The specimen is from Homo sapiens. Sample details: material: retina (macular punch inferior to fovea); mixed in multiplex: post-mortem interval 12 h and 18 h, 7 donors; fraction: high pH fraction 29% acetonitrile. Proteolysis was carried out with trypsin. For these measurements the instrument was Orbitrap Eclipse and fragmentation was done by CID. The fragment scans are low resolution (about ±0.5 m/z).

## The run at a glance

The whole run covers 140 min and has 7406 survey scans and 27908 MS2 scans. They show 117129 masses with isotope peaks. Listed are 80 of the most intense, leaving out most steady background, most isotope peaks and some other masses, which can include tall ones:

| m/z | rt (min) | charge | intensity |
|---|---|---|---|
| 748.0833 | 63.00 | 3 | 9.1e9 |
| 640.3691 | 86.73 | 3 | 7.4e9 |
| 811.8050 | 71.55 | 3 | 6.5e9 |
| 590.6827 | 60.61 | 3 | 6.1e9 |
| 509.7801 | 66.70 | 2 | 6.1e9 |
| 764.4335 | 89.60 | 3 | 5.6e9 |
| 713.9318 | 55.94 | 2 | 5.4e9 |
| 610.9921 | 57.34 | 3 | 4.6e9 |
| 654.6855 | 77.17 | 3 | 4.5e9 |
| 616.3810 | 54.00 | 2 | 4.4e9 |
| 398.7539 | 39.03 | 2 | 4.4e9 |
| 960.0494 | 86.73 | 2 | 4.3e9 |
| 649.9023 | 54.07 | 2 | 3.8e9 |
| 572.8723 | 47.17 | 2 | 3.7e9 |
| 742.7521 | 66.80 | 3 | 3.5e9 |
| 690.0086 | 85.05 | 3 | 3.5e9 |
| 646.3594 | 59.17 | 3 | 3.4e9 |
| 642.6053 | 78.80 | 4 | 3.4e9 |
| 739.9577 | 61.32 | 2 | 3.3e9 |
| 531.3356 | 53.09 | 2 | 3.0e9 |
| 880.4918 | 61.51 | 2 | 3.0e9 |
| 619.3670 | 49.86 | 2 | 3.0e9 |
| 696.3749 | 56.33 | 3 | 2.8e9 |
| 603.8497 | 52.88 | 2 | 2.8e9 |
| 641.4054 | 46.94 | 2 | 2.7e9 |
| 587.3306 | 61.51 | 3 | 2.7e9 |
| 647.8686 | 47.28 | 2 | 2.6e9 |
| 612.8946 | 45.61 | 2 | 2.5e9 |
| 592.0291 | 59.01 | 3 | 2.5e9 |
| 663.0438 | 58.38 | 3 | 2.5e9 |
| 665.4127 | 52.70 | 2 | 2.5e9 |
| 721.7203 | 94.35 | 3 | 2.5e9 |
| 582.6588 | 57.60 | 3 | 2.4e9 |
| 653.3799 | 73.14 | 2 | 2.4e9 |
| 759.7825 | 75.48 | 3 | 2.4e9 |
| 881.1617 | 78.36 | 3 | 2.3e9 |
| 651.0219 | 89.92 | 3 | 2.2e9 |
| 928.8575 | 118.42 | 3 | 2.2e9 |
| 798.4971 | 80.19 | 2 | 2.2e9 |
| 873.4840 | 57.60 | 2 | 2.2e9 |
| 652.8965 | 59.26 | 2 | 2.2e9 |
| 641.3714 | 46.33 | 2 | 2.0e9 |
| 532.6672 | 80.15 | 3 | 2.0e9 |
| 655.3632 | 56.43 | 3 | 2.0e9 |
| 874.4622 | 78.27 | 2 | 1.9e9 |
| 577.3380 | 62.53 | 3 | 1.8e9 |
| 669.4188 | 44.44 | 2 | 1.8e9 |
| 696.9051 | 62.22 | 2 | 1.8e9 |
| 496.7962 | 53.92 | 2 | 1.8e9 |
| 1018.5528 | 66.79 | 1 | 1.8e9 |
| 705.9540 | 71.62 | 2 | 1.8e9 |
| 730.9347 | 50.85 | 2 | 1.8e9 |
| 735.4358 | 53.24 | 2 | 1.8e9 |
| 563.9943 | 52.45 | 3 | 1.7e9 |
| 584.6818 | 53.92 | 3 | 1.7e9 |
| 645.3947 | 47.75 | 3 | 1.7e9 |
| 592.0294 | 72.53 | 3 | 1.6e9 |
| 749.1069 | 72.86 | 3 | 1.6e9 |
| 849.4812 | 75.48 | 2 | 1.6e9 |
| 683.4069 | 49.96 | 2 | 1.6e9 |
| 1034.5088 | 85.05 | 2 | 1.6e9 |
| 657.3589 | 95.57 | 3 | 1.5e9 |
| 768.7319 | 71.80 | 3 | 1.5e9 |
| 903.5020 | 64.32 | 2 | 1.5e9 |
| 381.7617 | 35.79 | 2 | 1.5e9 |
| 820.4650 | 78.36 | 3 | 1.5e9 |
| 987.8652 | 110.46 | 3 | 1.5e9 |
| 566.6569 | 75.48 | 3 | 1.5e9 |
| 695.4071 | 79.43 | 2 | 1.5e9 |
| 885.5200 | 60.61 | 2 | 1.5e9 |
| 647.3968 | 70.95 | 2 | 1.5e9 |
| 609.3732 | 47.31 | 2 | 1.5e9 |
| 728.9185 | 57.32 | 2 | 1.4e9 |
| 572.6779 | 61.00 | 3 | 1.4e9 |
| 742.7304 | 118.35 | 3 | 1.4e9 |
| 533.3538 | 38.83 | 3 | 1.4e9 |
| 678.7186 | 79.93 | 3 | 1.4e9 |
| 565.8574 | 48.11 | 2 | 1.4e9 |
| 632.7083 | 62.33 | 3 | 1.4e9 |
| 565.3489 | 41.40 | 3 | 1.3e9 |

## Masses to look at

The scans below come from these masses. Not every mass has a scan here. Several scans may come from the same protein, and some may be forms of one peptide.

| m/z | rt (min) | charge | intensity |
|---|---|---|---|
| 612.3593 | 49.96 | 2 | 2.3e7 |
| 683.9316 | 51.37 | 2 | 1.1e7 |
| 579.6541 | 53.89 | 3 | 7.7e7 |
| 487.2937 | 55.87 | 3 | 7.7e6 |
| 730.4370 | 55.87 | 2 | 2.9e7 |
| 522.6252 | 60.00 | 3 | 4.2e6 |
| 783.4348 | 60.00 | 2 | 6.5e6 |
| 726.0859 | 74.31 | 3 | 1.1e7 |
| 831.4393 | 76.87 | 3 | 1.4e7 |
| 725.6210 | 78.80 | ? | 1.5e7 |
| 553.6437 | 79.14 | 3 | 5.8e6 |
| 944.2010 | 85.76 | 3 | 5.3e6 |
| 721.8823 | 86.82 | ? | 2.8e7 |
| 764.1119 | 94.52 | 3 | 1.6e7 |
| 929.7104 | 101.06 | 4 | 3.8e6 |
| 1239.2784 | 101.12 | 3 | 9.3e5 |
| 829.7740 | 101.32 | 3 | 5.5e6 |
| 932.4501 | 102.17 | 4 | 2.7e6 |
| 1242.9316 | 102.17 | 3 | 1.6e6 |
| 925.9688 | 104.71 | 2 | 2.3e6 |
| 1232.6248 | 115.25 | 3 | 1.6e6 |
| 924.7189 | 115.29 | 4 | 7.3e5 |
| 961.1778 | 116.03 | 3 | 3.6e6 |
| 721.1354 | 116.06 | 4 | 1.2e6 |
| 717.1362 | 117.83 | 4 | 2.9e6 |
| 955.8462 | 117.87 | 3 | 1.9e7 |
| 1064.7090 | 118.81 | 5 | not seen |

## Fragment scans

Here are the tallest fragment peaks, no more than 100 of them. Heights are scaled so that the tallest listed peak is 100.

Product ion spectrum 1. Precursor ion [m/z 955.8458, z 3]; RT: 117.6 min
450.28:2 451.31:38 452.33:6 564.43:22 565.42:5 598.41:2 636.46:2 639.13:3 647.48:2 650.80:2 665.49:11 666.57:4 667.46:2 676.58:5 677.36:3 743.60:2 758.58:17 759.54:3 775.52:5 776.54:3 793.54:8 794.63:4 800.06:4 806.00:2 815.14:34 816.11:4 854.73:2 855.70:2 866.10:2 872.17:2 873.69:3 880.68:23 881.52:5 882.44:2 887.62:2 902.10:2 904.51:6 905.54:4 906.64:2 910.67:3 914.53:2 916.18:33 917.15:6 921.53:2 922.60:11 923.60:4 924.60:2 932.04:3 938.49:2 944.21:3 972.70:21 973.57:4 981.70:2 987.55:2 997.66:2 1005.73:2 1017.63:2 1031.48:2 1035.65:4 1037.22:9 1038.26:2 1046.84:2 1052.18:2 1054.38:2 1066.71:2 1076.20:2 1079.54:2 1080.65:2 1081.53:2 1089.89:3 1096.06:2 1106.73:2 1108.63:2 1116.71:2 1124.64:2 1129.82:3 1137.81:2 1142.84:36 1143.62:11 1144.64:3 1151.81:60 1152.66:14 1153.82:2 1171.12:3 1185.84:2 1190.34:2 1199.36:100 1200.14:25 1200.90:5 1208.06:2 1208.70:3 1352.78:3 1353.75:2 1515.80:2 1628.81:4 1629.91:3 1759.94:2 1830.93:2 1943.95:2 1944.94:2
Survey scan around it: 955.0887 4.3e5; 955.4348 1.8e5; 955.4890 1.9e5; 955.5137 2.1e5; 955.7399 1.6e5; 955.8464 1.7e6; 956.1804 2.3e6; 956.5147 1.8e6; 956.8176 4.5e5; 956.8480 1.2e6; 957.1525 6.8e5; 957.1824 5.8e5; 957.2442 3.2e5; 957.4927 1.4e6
Peak labels:
1199.36  b18-H2O^2
1151.81  b17^2
451.31  y1
1142.84  b17-H2O^2
815.14  b11^2
916.18  b13^2
880.68  b12^2
564.43  y2
972.70  b14^2
758.58  b10^2
922.60  y5
665.49  y3
1037.22  b15^2
793.54  y4
452.33  y1 iso1
904.51  y5-H2O
775.52  y4-H2O
565.42  y2 iso1
923.60  y5 iso1
794.63  y4 iso1
1628.81  b11
1035.65  y6
666.57  y3 iso1
1352.78  b9
1629.91  b11 iso1
806.00  b11-H2O^2
1515.80  b10
1353.75  b9 iso1
1106.73  y7
1830.93  b13
1108.63  b7
Peptide call: (tmtpro)-VQLSNDFDEYIMAIEQTIK(tmtpro) (99%)

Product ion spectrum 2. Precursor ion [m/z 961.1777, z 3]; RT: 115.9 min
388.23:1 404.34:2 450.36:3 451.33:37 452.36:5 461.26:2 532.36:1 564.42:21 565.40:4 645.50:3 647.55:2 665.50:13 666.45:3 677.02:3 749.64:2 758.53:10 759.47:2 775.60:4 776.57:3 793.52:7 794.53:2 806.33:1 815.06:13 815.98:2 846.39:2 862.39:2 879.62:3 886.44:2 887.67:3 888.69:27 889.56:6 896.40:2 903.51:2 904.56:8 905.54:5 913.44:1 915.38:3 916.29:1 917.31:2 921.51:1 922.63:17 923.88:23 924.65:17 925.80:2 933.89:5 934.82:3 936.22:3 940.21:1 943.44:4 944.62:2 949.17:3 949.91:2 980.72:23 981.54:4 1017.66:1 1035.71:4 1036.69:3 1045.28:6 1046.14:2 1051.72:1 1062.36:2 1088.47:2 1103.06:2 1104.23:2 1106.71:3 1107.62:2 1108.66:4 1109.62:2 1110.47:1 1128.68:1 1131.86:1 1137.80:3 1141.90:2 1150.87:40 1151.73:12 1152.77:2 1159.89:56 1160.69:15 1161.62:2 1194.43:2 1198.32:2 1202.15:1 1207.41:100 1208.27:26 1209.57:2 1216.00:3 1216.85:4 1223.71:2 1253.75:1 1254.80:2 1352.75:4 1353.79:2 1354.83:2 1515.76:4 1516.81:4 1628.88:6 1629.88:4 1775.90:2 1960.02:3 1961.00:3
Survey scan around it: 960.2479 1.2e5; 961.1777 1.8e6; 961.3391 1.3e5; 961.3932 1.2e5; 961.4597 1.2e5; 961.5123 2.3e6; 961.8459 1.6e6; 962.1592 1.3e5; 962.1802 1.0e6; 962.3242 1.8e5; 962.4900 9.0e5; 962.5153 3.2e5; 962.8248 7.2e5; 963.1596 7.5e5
Compared with scan 1, the neutral mass is about 16.00 Da heavier. The peaks in common include that scan's b11^2, y1, y2, y3, y4, y5, y6 and y7. Moved by the same mass, divided by the ion's charge: that scan's b12^2 to 888.69, b13^2 to 923.88, b14^2 to 980.72, b15^2 to 1045.28, b17^2 to 1159.89.
Peak labels:
1207.41  b18-H2O^2
1159.89  b17^2
1150.87  b17-H2O^2
451.33  y1
888.69  b12^2
980.72  b14^2
923.88  b13^2
564.42  y2
922.63  y5
665.50  y3
815.06  b11^2
758.53  b10^2
904.56  y5-H2O
793.52  y4
1045.28  b15^2
1628.88  b11
452.36  y1 iso1
1515.76  b10
1352.75  b9
1035.71  y6
1108.66  b7
775.60  y4-H2O
565.40  y2 iso1
1629.88  b11 iso1
1516.81  b10 iso1
645.50  b3
1106.71  y7
1036.69  y6 iso1
887.67  y12^2
677.02  b9^2
1960.02  b14
1961.00  b14 iso1
666.45  y3 iso1
404.34  b1
1353.79  b9 iso1
794.53  y4 iso1
1109.62  b7 iso1
1775.90  b12
1107.62  y7 iso1
Peptide call: (tmtpro)-VQLSNDFDEYIM(ox)AIEQTIK(tmtpro) (99%)

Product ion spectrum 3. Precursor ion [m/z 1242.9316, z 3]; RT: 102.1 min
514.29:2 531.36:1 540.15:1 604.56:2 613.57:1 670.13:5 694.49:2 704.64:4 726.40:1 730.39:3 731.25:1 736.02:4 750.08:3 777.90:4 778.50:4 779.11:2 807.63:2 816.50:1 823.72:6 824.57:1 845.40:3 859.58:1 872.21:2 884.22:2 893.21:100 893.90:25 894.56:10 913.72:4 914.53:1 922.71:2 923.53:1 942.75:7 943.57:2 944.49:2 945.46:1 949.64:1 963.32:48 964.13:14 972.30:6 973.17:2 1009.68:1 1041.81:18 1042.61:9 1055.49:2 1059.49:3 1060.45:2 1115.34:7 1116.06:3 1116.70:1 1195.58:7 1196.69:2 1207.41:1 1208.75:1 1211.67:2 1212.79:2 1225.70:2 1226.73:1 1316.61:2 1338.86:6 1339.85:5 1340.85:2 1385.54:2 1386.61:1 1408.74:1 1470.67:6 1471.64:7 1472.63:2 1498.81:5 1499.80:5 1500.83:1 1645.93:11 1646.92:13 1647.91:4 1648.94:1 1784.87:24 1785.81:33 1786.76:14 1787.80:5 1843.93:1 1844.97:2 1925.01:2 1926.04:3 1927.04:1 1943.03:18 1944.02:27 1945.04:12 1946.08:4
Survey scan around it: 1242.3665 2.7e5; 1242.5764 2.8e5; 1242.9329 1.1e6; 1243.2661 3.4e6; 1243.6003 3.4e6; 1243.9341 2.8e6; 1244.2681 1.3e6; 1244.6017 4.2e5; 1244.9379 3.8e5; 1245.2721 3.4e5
Peak labels:
893.21  y16^2
1785.81  y16 iso1
1784.87  y16
1943.03  b14
1041.81  y19^2
1645.93  b11
894.56  a5
942.75  y17^2
1115.34  y20^2
1338.86  b9
1470.67  y13
1498.81  b10
1339.85  b9 iso1
1499.80  b10 iso1
736.02  y13^2
1059.49  y9
730.39  y6
845.40  y7
1225.70  b8
1060.45  y9 iso1
1226.73  b8 iso1
731.25  y6 iso1
Peptide call: (tmtpro)-ILYLDSSEIC(cam)FPTVPGC(cam)PGAWDVDSENPQR (99%)

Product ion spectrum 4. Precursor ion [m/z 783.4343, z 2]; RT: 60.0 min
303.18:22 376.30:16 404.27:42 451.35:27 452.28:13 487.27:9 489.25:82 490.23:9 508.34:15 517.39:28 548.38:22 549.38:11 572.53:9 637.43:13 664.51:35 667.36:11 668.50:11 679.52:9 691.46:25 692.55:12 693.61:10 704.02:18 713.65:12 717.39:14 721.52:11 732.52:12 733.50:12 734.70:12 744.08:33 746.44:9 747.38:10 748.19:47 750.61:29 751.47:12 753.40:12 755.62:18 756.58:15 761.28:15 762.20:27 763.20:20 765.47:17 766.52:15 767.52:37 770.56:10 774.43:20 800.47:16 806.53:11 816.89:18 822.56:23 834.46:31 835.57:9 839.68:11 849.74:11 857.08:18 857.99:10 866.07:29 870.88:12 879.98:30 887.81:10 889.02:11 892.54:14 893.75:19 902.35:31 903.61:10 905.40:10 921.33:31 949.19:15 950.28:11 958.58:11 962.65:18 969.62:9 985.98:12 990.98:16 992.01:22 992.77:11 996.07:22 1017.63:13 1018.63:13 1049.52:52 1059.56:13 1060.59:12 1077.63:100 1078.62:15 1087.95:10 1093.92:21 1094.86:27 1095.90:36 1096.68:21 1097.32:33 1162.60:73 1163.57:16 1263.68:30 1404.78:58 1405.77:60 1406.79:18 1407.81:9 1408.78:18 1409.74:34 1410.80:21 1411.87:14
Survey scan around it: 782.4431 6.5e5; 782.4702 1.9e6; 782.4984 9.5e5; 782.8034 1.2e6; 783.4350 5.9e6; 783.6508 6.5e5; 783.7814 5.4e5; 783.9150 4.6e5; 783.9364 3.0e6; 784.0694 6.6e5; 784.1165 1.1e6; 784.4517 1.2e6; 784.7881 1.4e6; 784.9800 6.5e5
Peak labels:
1077.63  b7
489.25  y4
1162.60  y10
1049.52  y9
404.27  b1
664.51  b3
834.46  b5
902.35  y8
1263.68  b9
517.39  b2
303.18  y2
774.43  precursor-H2O^2
962.65  b6
1163.57  y10 iso1
376.30  a1
1078.62  b7 iso1
721.52  b4
490.23  y4 iso1
835.57  b5 iso1
Peptide call: (tmtpro)-VIFGIQDGEQR (99%)

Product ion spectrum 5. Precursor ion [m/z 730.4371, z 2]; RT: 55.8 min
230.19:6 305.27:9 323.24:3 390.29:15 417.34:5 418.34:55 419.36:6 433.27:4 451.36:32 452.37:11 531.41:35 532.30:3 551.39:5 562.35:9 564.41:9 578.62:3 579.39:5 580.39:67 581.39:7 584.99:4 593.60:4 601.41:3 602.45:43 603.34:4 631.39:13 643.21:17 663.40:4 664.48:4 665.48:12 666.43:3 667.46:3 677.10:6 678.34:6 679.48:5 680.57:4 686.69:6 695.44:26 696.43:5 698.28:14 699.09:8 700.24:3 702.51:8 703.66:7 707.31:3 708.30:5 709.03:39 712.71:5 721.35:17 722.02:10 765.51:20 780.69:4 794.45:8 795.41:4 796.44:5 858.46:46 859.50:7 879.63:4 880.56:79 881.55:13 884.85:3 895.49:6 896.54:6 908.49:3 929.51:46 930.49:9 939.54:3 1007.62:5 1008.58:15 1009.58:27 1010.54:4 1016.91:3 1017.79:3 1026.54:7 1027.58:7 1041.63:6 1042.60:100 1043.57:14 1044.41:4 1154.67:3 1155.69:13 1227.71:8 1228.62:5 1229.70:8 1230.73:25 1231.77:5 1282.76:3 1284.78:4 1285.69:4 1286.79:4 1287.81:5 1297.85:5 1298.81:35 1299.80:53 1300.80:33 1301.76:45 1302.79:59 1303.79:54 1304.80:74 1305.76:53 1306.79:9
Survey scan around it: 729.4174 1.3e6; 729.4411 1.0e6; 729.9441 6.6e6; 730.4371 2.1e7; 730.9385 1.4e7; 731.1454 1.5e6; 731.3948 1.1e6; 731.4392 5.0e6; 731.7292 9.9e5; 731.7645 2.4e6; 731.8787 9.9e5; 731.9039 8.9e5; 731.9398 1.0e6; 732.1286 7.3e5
Peak labels:
1042.60  y6
880.56  b5
580.39  y2
418.34  b1
858.46  y4
929.51  y5
602.45  b3
531.41  b2
451.36  y1
1009.58  b6
695.44  y3
765.51  b4
721.35  precursor-H2O^2
390.29  a1
1043.57  y6 iso1
881.55  b5 iso1
452.37  y1 iso1
562.35  y2-H2O
930.49  y5 iso1
581.39  y2 iso1
859.50  y4 iso1
678.34  y3-NH3
419.36  b1 iso1
696.43  y3 iso1
1010.54  b6 iso1
603.34  b3 iso1
532.30  b2 iso1
Peptide call: (tmtpro)-ILAYDEK(tmtpro) (99%)

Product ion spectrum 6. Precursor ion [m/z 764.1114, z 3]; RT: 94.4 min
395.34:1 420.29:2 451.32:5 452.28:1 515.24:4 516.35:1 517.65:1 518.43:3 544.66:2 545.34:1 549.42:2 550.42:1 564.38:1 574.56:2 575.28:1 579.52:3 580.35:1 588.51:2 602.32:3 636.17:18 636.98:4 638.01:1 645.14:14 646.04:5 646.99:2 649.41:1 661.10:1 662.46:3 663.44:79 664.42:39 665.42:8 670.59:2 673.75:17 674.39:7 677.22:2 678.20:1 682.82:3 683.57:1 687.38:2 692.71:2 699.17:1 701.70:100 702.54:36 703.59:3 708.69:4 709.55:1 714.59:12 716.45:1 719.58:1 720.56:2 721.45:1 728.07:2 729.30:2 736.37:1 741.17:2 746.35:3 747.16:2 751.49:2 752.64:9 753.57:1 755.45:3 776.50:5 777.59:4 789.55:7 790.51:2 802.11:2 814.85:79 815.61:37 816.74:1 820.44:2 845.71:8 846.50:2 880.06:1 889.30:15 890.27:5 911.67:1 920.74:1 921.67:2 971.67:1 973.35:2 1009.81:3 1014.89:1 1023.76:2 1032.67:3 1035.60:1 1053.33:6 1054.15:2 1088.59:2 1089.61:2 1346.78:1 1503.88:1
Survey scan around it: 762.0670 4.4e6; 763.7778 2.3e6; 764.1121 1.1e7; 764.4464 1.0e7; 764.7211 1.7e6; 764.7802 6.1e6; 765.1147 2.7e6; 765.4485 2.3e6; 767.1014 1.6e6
Peak labels:
701.70  b10^2
814.85  b12^2
663.44  y3
664.42  y3 iso1
636.17  b9-H2O^2
889.30  y5
645.14  b9^2
890.27  y5 iso1
776.50  y4
451.32  y1
579.52  b8-H2O^2
452.28  y1 iso1
Peptide call: (tmtpro)-DPPDPYVSLLLLPDK(tmtpro) (99%)

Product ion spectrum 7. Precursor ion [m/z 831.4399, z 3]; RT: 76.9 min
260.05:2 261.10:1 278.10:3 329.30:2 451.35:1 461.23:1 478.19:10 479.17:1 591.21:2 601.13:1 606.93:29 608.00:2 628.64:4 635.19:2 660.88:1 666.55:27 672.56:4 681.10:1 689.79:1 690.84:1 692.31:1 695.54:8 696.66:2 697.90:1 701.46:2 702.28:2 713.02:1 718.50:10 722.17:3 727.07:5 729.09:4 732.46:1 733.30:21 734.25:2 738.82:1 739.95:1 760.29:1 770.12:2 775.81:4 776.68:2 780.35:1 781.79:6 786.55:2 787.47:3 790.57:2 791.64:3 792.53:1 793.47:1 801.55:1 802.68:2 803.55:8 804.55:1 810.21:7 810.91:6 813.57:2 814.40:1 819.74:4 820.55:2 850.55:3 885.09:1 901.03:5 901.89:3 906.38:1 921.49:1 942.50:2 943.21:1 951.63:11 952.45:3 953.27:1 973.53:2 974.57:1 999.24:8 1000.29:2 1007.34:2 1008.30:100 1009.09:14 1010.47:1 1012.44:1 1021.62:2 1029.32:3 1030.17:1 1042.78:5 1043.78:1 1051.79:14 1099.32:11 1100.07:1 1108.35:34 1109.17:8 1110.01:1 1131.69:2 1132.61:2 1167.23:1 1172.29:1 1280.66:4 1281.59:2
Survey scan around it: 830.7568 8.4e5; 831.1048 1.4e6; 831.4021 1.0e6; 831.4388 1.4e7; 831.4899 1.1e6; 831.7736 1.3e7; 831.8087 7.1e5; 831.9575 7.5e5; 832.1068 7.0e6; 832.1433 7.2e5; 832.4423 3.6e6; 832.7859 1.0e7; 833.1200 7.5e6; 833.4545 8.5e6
Peak labels:
1008.30  b12^2
1108.35  b14^2
606.93  b5^2
1051.79  b13^2
951.63  b11^2
1099.32  b14-H2O^2
478.19  y4
901.03  b10^2
729.09  b7^2
1280.66  y11
278.10  y2
850.55  b9^2
1029.32  y15^2
786.55  b8^2
1281.59  y11 iso1
479.17  y4 iso1
Peptide call: (tmtpro)-MQTDK(tmtpro)PFDQTTISLQM (99%)

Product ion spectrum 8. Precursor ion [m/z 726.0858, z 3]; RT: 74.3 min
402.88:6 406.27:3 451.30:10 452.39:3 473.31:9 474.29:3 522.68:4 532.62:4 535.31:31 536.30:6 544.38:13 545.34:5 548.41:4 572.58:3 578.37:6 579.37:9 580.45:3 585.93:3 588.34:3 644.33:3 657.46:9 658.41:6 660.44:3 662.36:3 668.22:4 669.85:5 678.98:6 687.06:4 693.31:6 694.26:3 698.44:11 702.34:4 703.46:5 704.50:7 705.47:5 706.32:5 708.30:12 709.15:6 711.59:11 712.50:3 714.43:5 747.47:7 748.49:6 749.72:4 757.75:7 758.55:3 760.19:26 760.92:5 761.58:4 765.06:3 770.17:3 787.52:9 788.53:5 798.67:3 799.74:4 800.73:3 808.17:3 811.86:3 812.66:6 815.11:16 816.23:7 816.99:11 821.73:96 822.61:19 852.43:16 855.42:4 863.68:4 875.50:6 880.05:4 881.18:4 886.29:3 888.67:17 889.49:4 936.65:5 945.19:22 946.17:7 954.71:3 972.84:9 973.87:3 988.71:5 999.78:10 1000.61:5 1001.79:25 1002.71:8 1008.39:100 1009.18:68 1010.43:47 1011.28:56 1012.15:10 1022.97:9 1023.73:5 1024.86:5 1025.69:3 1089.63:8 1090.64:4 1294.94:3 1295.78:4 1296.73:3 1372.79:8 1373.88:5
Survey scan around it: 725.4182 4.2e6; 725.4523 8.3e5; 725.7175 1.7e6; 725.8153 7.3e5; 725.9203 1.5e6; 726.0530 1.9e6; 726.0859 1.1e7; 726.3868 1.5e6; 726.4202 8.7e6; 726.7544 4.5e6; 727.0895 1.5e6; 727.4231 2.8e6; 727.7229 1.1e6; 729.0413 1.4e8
Peak labels:
821.73  y14^2
535.31  b2
1001.79  b15^2
945.19  b14^2
888.67  b13^2
815.11  b12^2
544.38  b7^2
708.30  b10^2
451.30  b5^2
787.52  b4-NH3
1372.79  y12
1089.63  y9
536.30  b2 iso1
875.50  y7
1373.88  y12 iso1
988.71  y8
788.53  b4-NH3 iso1
761.58  y6
1090.64  y9 iso1
548.41  y4
406.27  b1
662.36  y5
Peptide call: (tmtpro)-TELRPGETLNVNFLLR (99%)

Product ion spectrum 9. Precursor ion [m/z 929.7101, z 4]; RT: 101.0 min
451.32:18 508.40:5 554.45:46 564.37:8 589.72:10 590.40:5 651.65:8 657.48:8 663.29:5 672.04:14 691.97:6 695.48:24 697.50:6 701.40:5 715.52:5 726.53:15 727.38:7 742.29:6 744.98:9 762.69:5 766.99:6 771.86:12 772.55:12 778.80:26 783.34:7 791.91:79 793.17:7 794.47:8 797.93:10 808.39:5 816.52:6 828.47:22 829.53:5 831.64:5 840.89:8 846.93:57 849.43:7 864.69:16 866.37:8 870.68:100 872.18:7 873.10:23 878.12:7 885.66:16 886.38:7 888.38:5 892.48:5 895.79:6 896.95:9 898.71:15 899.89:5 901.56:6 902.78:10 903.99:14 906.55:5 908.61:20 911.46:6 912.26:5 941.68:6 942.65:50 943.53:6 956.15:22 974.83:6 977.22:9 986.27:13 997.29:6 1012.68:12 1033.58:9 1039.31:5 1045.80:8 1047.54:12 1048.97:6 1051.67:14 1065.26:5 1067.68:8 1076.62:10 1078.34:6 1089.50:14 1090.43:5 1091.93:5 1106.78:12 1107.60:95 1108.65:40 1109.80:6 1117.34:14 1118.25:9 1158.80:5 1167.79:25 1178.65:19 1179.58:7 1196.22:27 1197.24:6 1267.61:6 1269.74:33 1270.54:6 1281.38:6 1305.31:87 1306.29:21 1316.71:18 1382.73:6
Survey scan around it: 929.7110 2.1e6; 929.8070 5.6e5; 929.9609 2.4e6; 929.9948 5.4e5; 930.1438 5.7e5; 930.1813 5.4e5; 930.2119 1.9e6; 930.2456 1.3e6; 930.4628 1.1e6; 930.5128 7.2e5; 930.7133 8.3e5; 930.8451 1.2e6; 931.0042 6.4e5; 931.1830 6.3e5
Peak labels:
1107.60  y7
1305.31  b21^2
942.65  b14^2
554.45  y7^2
1108.65  y7 iso1
1269.74  b20^2
1196.22  b19^2
1167.79  b18^2
828.47  b12^2
1178.65  y8
451.32  y1
672.04  b9^2
1117.34  b17^2
1051.67  b16^2
1089.50  y7-H2O
986.27  b15^2
771.86  b11^2
977.22  b15-H2O^2
564.37  y2
794.47  y4
1179.58  y8 iso1
1382.73  y10
1090.43  y7-H2O iso1
906.55  b5-H2O
Peptide call: (tmtpro)-YRGDQDATMSILDISMMTGFAPDTDDLK(tmtpro) (99%)

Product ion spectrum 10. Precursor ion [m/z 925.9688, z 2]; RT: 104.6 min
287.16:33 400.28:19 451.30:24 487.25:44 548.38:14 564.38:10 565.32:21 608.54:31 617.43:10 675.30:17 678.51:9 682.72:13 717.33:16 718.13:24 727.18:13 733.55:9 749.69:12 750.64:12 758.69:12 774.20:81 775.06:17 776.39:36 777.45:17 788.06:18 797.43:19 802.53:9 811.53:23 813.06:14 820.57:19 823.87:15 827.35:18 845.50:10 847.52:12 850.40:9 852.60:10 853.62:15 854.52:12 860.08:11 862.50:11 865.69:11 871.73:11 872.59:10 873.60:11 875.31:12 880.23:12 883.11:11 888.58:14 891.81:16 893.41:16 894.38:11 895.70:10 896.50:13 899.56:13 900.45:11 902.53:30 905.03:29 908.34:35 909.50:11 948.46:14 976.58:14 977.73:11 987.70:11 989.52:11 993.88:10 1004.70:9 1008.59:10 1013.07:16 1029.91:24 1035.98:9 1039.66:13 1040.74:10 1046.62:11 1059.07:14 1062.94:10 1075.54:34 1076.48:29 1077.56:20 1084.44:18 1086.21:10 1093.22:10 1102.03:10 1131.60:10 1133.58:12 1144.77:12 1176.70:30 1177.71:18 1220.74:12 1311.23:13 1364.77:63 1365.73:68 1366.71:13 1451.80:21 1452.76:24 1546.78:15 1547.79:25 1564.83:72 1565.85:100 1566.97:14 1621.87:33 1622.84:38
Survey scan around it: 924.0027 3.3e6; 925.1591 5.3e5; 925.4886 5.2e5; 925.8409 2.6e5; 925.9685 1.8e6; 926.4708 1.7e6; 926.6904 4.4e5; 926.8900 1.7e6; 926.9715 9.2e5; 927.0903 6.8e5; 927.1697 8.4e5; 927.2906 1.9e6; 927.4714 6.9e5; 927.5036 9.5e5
Peak labels:
1564.83  b11
1364.77  b9
487.25  y5
1622.84  b12 iso1
776.39  y8
1075.54  b6
287.16  y3
1621.87  b12
1176.70  b7
1076.48  b6 iso1
1547.79  b11-NH3
1452.76  b10 iso1
1451.80  b10
400.28  y4
1177.71  b7 iso1
777.45  y8 iso1
675.30  y7
1546.78  b11-H2O
948.46  a5
976.58  b5
1133.58  y11
847.52  b4
875.31  y9
Peptide call: (tmtpro)-NWIEEVTGMSIGPN (99%)

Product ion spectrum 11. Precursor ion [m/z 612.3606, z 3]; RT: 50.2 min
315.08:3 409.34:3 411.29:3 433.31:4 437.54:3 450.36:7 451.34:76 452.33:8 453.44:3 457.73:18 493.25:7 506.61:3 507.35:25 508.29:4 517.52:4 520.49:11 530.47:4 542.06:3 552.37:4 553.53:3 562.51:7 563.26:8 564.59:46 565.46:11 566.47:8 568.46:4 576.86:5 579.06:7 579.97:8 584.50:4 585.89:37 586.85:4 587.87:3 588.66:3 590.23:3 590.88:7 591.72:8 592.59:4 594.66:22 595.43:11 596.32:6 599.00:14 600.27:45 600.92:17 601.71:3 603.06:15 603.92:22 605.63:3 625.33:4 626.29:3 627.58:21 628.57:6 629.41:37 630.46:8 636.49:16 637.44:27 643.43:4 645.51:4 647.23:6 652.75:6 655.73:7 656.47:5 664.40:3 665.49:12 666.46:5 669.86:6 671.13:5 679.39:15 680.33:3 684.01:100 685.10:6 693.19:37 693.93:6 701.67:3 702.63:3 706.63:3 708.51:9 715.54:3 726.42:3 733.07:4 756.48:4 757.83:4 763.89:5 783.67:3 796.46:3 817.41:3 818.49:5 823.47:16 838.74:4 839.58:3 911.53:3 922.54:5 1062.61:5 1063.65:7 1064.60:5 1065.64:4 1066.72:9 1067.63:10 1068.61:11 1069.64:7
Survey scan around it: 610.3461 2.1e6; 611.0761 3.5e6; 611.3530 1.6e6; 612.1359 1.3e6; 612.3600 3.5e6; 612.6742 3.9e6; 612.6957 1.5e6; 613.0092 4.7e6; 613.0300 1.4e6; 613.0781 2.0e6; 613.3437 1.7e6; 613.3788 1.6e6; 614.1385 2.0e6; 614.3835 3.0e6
Peak labels:
684.01  b10-H2O^2
451.34  y1
564.59  y2
693.19  b10^2
629.41  b3
585.89  b8^2
603.92  y8^2
627.58  b9-H2O^2
636.49  b9^2
665.49  y3
565.46  y2 iso1
520.49  b7^2
708.51  b4-H2O
452.33  y1 iso1
630.46  b3 iso1
666.46  y3 iso1
530.47  b2
796.46  y4
911.53  b6
726.42  b4
Peptide call: (tmtpro)-QPVPGQQMTLK(tmtpro) (99%)

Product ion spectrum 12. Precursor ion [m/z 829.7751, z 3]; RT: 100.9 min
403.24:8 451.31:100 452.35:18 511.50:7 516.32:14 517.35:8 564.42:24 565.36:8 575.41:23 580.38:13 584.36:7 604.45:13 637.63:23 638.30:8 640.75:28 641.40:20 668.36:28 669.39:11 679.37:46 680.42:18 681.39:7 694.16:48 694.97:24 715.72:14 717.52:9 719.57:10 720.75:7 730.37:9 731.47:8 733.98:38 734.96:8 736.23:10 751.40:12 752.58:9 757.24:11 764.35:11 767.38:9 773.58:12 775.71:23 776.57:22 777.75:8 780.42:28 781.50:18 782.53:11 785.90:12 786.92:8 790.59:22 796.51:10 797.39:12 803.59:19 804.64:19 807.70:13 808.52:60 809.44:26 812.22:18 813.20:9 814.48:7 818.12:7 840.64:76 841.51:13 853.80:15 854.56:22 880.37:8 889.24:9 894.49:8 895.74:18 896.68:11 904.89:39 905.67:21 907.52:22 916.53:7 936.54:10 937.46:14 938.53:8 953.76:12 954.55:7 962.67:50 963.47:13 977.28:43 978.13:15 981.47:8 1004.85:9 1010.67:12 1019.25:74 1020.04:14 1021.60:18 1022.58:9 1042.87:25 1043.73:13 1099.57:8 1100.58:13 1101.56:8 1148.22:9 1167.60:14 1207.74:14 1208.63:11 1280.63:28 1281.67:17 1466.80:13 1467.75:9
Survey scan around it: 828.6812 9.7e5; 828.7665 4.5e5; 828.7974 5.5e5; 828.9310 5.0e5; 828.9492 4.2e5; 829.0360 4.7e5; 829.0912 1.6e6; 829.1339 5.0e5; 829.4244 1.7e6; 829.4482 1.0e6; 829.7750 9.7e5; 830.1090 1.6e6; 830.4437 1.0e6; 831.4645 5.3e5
Peak labels:
451.31  y1
840.64  b11^2
1019.25  b14^2
808.52  y4
962.67  b13^2
679.37  y3
904.89  b12^2
733.98  b9^2
668.36  b3
1280.63  b8
640.75  b8^2
809.44  y4 iso1
564.42  y2
575.41  b7-H2O^2
907.52  y5
452.35  y1 iso1
680.42  y3 iso1
1021.60  y6
1281.67  b8 iso1
1167.60  b7
1207.74  y7
1466.80  b9
604.45  y7^2
797.39  y10^2
1208.63  y7 iso1
669.39  b3 iso1
1467.75  b9 iso1
1022.58  y6 iso1
981.47  b6
565.36  y2 iso1
894.49  b5
584.36  b7^2
511.50  y6^2
Peptide call: (tmtpro)-SEFPESWLWNVEDLK(tmtpro) (99%)

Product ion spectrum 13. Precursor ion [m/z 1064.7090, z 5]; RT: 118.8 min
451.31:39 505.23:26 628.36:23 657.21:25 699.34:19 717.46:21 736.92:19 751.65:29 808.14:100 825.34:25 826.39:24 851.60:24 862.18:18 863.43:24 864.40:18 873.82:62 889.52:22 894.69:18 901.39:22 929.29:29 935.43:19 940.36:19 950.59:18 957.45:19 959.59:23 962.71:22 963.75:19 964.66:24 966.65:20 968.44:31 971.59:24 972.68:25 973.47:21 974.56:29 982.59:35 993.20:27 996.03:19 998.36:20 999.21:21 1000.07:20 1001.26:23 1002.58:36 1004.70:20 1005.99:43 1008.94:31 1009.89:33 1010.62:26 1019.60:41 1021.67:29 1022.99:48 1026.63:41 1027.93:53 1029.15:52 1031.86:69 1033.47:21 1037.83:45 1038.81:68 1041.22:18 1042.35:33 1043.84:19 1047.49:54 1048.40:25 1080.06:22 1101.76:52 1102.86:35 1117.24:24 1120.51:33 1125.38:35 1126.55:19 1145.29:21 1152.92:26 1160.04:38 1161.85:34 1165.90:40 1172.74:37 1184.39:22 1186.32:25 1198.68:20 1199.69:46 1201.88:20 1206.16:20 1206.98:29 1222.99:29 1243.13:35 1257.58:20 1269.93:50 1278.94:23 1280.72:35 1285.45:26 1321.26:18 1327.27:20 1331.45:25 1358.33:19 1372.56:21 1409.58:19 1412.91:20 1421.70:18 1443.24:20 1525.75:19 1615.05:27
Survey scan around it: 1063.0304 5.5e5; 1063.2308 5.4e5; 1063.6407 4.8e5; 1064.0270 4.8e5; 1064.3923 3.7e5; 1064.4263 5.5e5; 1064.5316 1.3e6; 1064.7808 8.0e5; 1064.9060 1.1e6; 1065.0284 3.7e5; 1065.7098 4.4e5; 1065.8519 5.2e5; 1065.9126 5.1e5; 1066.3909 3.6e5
Peak labels: -
Peptide call: none found

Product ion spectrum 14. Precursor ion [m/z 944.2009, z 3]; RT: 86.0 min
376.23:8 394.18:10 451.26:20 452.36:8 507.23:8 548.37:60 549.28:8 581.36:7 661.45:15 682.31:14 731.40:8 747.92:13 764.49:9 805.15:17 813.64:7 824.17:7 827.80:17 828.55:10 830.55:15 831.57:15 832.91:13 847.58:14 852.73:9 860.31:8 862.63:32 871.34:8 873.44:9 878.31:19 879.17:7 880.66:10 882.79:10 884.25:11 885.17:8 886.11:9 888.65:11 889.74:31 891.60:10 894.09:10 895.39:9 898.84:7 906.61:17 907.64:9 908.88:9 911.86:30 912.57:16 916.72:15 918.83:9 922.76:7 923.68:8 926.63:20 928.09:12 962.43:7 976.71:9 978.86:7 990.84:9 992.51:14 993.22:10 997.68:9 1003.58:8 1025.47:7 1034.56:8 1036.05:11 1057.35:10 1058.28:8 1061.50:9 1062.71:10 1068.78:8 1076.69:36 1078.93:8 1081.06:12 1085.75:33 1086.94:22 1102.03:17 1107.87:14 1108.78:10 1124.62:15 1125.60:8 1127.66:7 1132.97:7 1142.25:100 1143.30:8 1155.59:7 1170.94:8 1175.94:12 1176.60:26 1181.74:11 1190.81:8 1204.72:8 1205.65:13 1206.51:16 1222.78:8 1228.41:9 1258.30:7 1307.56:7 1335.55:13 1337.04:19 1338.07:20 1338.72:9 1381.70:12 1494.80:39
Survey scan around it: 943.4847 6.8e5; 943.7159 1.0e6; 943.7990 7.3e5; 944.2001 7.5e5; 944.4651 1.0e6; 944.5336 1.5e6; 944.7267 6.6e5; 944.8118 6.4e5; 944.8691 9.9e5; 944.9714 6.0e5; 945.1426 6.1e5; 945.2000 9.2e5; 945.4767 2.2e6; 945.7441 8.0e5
Peak labels:
1142.25  b15^2
548.37  y2
1076.69  b14-H2O^2
1085.75  b14^2
862.63  b10^2
1176.60  b8
451.26  y1
805.15  b9^2
830.55  y5-NH3
661.45  y3
847.58  y5
992.51  b12^2
928.09  b11^2
1036.05  b13^2
1061.50  b7
1228.41  y16^2
976.71  y6
1190.81  b16^2
507.23  b2
1222.78  y8
549.28  y2 iso1
376.23  b1
452.36  y1 iso1
962.43  b6
Peptide call: (tmtpro)-AMVLNEVDK(tmtpro)DMESVIPK(tmtpro) (99%)

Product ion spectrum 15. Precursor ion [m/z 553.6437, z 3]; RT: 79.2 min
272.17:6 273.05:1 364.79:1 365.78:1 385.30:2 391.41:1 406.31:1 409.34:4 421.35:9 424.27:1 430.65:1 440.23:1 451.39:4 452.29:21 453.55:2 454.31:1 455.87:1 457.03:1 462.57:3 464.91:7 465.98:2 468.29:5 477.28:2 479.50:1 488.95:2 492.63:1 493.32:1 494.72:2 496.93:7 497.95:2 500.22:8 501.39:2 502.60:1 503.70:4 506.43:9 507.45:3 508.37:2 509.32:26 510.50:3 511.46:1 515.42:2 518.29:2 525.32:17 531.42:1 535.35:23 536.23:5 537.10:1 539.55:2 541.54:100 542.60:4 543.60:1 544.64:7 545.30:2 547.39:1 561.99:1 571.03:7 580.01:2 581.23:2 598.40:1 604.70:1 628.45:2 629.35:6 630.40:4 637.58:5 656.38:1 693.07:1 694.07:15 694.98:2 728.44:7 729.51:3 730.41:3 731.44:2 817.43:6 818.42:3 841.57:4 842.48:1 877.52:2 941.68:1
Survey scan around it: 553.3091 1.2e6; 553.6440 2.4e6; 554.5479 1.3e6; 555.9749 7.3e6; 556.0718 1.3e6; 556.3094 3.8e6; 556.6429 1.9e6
Peak labels:
694.07  b9^2
506.43  b6-H2O^2
421.35  b4^2
500.22  y4
464.91  b5^2
728.44  b3
272.17  y2
629.35  y5
817.43  y7
409.34  y7^2
841.57  b4
730.41  y6
729.51  b3 iso1
818.42  y7 iso1
580.01  b7^2
731.44  y6 iso1
501.39  y4 iso1
842.48  b4 iso1
Peptide call: (tmtpro)-IYFLSTEDLPR isolated at M+1 (90%)

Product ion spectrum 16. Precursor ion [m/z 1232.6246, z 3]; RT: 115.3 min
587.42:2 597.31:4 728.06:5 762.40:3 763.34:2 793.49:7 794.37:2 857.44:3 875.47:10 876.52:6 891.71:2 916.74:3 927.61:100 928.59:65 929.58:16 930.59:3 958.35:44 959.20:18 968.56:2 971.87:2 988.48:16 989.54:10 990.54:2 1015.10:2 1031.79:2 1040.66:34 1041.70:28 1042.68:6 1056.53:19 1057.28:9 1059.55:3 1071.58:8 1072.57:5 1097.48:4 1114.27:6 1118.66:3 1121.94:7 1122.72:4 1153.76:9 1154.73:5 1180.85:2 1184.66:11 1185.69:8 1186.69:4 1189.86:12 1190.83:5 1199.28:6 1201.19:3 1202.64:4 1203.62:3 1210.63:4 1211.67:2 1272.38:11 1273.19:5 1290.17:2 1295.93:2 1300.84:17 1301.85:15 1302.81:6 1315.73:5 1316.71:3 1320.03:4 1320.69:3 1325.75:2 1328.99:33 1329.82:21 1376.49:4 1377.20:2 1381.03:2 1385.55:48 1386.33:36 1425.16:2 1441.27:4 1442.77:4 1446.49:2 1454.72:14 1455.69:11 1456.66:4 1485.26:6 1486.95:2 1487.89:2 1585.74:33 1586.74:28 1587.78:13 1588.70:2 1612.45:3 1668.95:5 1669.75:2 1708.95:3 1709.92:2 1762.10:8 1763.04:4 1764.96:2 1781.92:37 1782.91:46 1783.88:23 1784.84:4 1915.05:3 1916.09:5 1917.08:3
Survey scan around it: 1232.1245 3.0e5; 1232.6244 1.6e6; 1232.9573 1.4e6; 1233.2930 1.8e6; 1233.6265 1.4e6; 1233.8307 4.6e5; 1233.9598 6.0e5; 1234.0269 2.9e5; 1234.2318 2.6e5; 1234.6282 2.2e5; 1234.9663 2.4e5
Peak labels:
927.61  y8
928.59  y8 iso1
1385.55  b22^2
1782.91  b13 iso1
958.35  y17^2
1781.92  b13
1040.66  y9
1585.74  b11
1328.99  b21^2
1586.74  b11 iso1
1041.70  y9 iso1
1056.53  y19^2
1300.84  y11
988.48  b15-H2O^2
1301.85  y11 iso1
1454.72  b10
1189.86  b19-H2O^2
1455.69  b10 iso1
1272.38  b20^2
1153.76  y10
1154.73  y10 iso1
1097.48  b7
1210.63  b8
1915.05  y17
1487.89  y13 iso1
1325.75  b9
968.56  b6
1486.95  y13
1211.67  b8 iso1
587.42  y4
Peptide call: (tmtpro)-QMSTSEELDEMPVPDSESVFIIPGSVLLWR (90%)

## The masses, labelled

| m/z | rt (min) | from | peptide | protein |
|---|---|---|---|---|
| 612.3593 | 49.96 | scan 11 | (tmtpro)-QPVPGQQMTLK(tmtpro) | C3 |
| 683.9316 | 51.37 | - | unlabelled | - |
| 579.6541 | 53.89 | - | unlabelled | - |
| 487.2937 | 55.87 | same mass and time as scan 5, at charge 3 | (tmtpro)-ILAYDEK(tmtpro) | DPP6 |
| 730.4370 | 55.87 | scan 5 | (tmtpro)-ILAYDEK(tmtpro) | DPP6 |
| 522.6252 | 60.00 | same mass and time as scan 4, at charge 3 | (tmtpro)-VIFGIQDGEQR | C3 |
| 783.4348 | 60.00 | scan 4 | (tmtpro)-VIFGIQDGEQR | C3 |
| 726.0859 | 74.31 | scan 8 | (tmtpro)-TELRPGETLNVNFLLR | C3 |
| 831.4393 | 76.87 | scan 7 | (tmtpro)-MQTDK(tmtpro)PFDQTTISLQM | CNN3 |
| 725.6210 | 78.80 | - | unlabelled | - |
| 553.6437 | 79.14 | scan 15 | (tmtpro)-IYFLSTEDLPR isolated at M+1 | DPP6 |
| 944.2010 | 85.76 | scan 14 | (tmtpro)-AMVLNEVDK(tmtpro)DMESVIPK(tmtpro) | OSBPL1A |
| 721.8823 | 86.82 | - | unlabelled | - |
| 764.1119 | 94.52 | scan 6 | (tmtpro)-DPPDPYVSLLLLPDK(tmtpro) | ESYT1 |
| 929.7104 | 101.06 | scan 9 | (tmtpro)-YRGDQDATMSILDISMMTGFAPDTDDLK(tmtpro) | C3 |
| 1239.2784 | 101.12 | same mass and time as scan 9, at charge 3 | (tmtpro)-YRGDQDATMSILDISMMTGFAPDTDDLK(tmtpro) | C3 |
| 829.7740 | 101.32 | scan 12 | (tmtpro)-SEFPESWLWNVEDLK(tmtpro) | C3 |
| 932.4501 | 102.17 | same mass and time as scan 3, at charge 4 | (tmtpro)-ILYLDSSEIC(cam)FPTVPGC(cam)PGAWDVDSENPQR | ESYT1 |
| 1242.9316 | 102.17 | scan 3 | (tmtpro)-ILYLDSSEIC(cam)FPTVPGC(cam)PGAWDVDSENPQR | ESYT1 |
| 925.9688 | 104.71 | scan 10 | (tmtpro)-NWIEEVTGMSIGPN | CNN3 |
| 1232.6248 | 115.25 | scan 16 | (tmtpro)-QMSTSEELDEMPVPDSESVFIIPGSVLLWR | OSBPL1A |
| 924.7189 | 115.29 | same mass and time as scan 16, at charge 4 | (tmtpro)-QMSTSEELDEMPVPDSESVFIIPGSVLLWR | OSBPL1A |
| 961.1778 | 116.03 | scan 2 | (tmtpro)-VQLSNDFDEYIM(ox)AIEQTIK(tmtpro) | C3 |
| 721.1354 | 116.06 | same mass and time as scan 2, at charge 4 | (tmtpro)-VQLSNDFDEYIM(ox)AIEQTIK(tmtpro) | C3 |
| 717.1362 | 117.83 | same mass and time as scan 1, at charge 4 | (tmtpro)-VQLSNDFDEYIMAIEQTIK(tmtpro) | C3 |
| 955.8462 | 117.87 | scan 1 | (tmtpro)-VQLSNDFDEYIMAIEQTIK(tmtpro) | C3 |
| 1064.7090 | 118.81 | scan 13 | unlabelled | - |

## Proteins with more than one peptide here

- Scans 1, 2, 4, 8, 9, 11 and 12: 6 peptides of Complement C3 (C3, P01024). These scans cover residues 271-281, 463-478, 574-584, 765-779, 1392-1419 and 1552-1570 of its 1663 residues.
- Scans 3 and 6: 2 peptides of Extended synaptotagmin-1 (ESYT1, Q9BSJ8). These scans cover residues 595-624 and 1004-1018 of its 1104 residues.
- Scans 5 and 15: 2 peptides of A-type potassium channel modulatory protein DPP6 (DPP6, P42658). These scans cover residues 490-496 and 500-510 of its 865 residues.
- Scans 7 and 10: 2 peptides of Calponin-3 (CNN3, Q15417). These scans cover residues 34-47 and 193-208 of its 329 residues.
- Scans 14 and 16: 2 peptides of Oxysterol-binding protein-related protein 1 (OSBPL1A, Q9BXW6). These scans cover residues 806-835 and 853-869 of its 950 residues.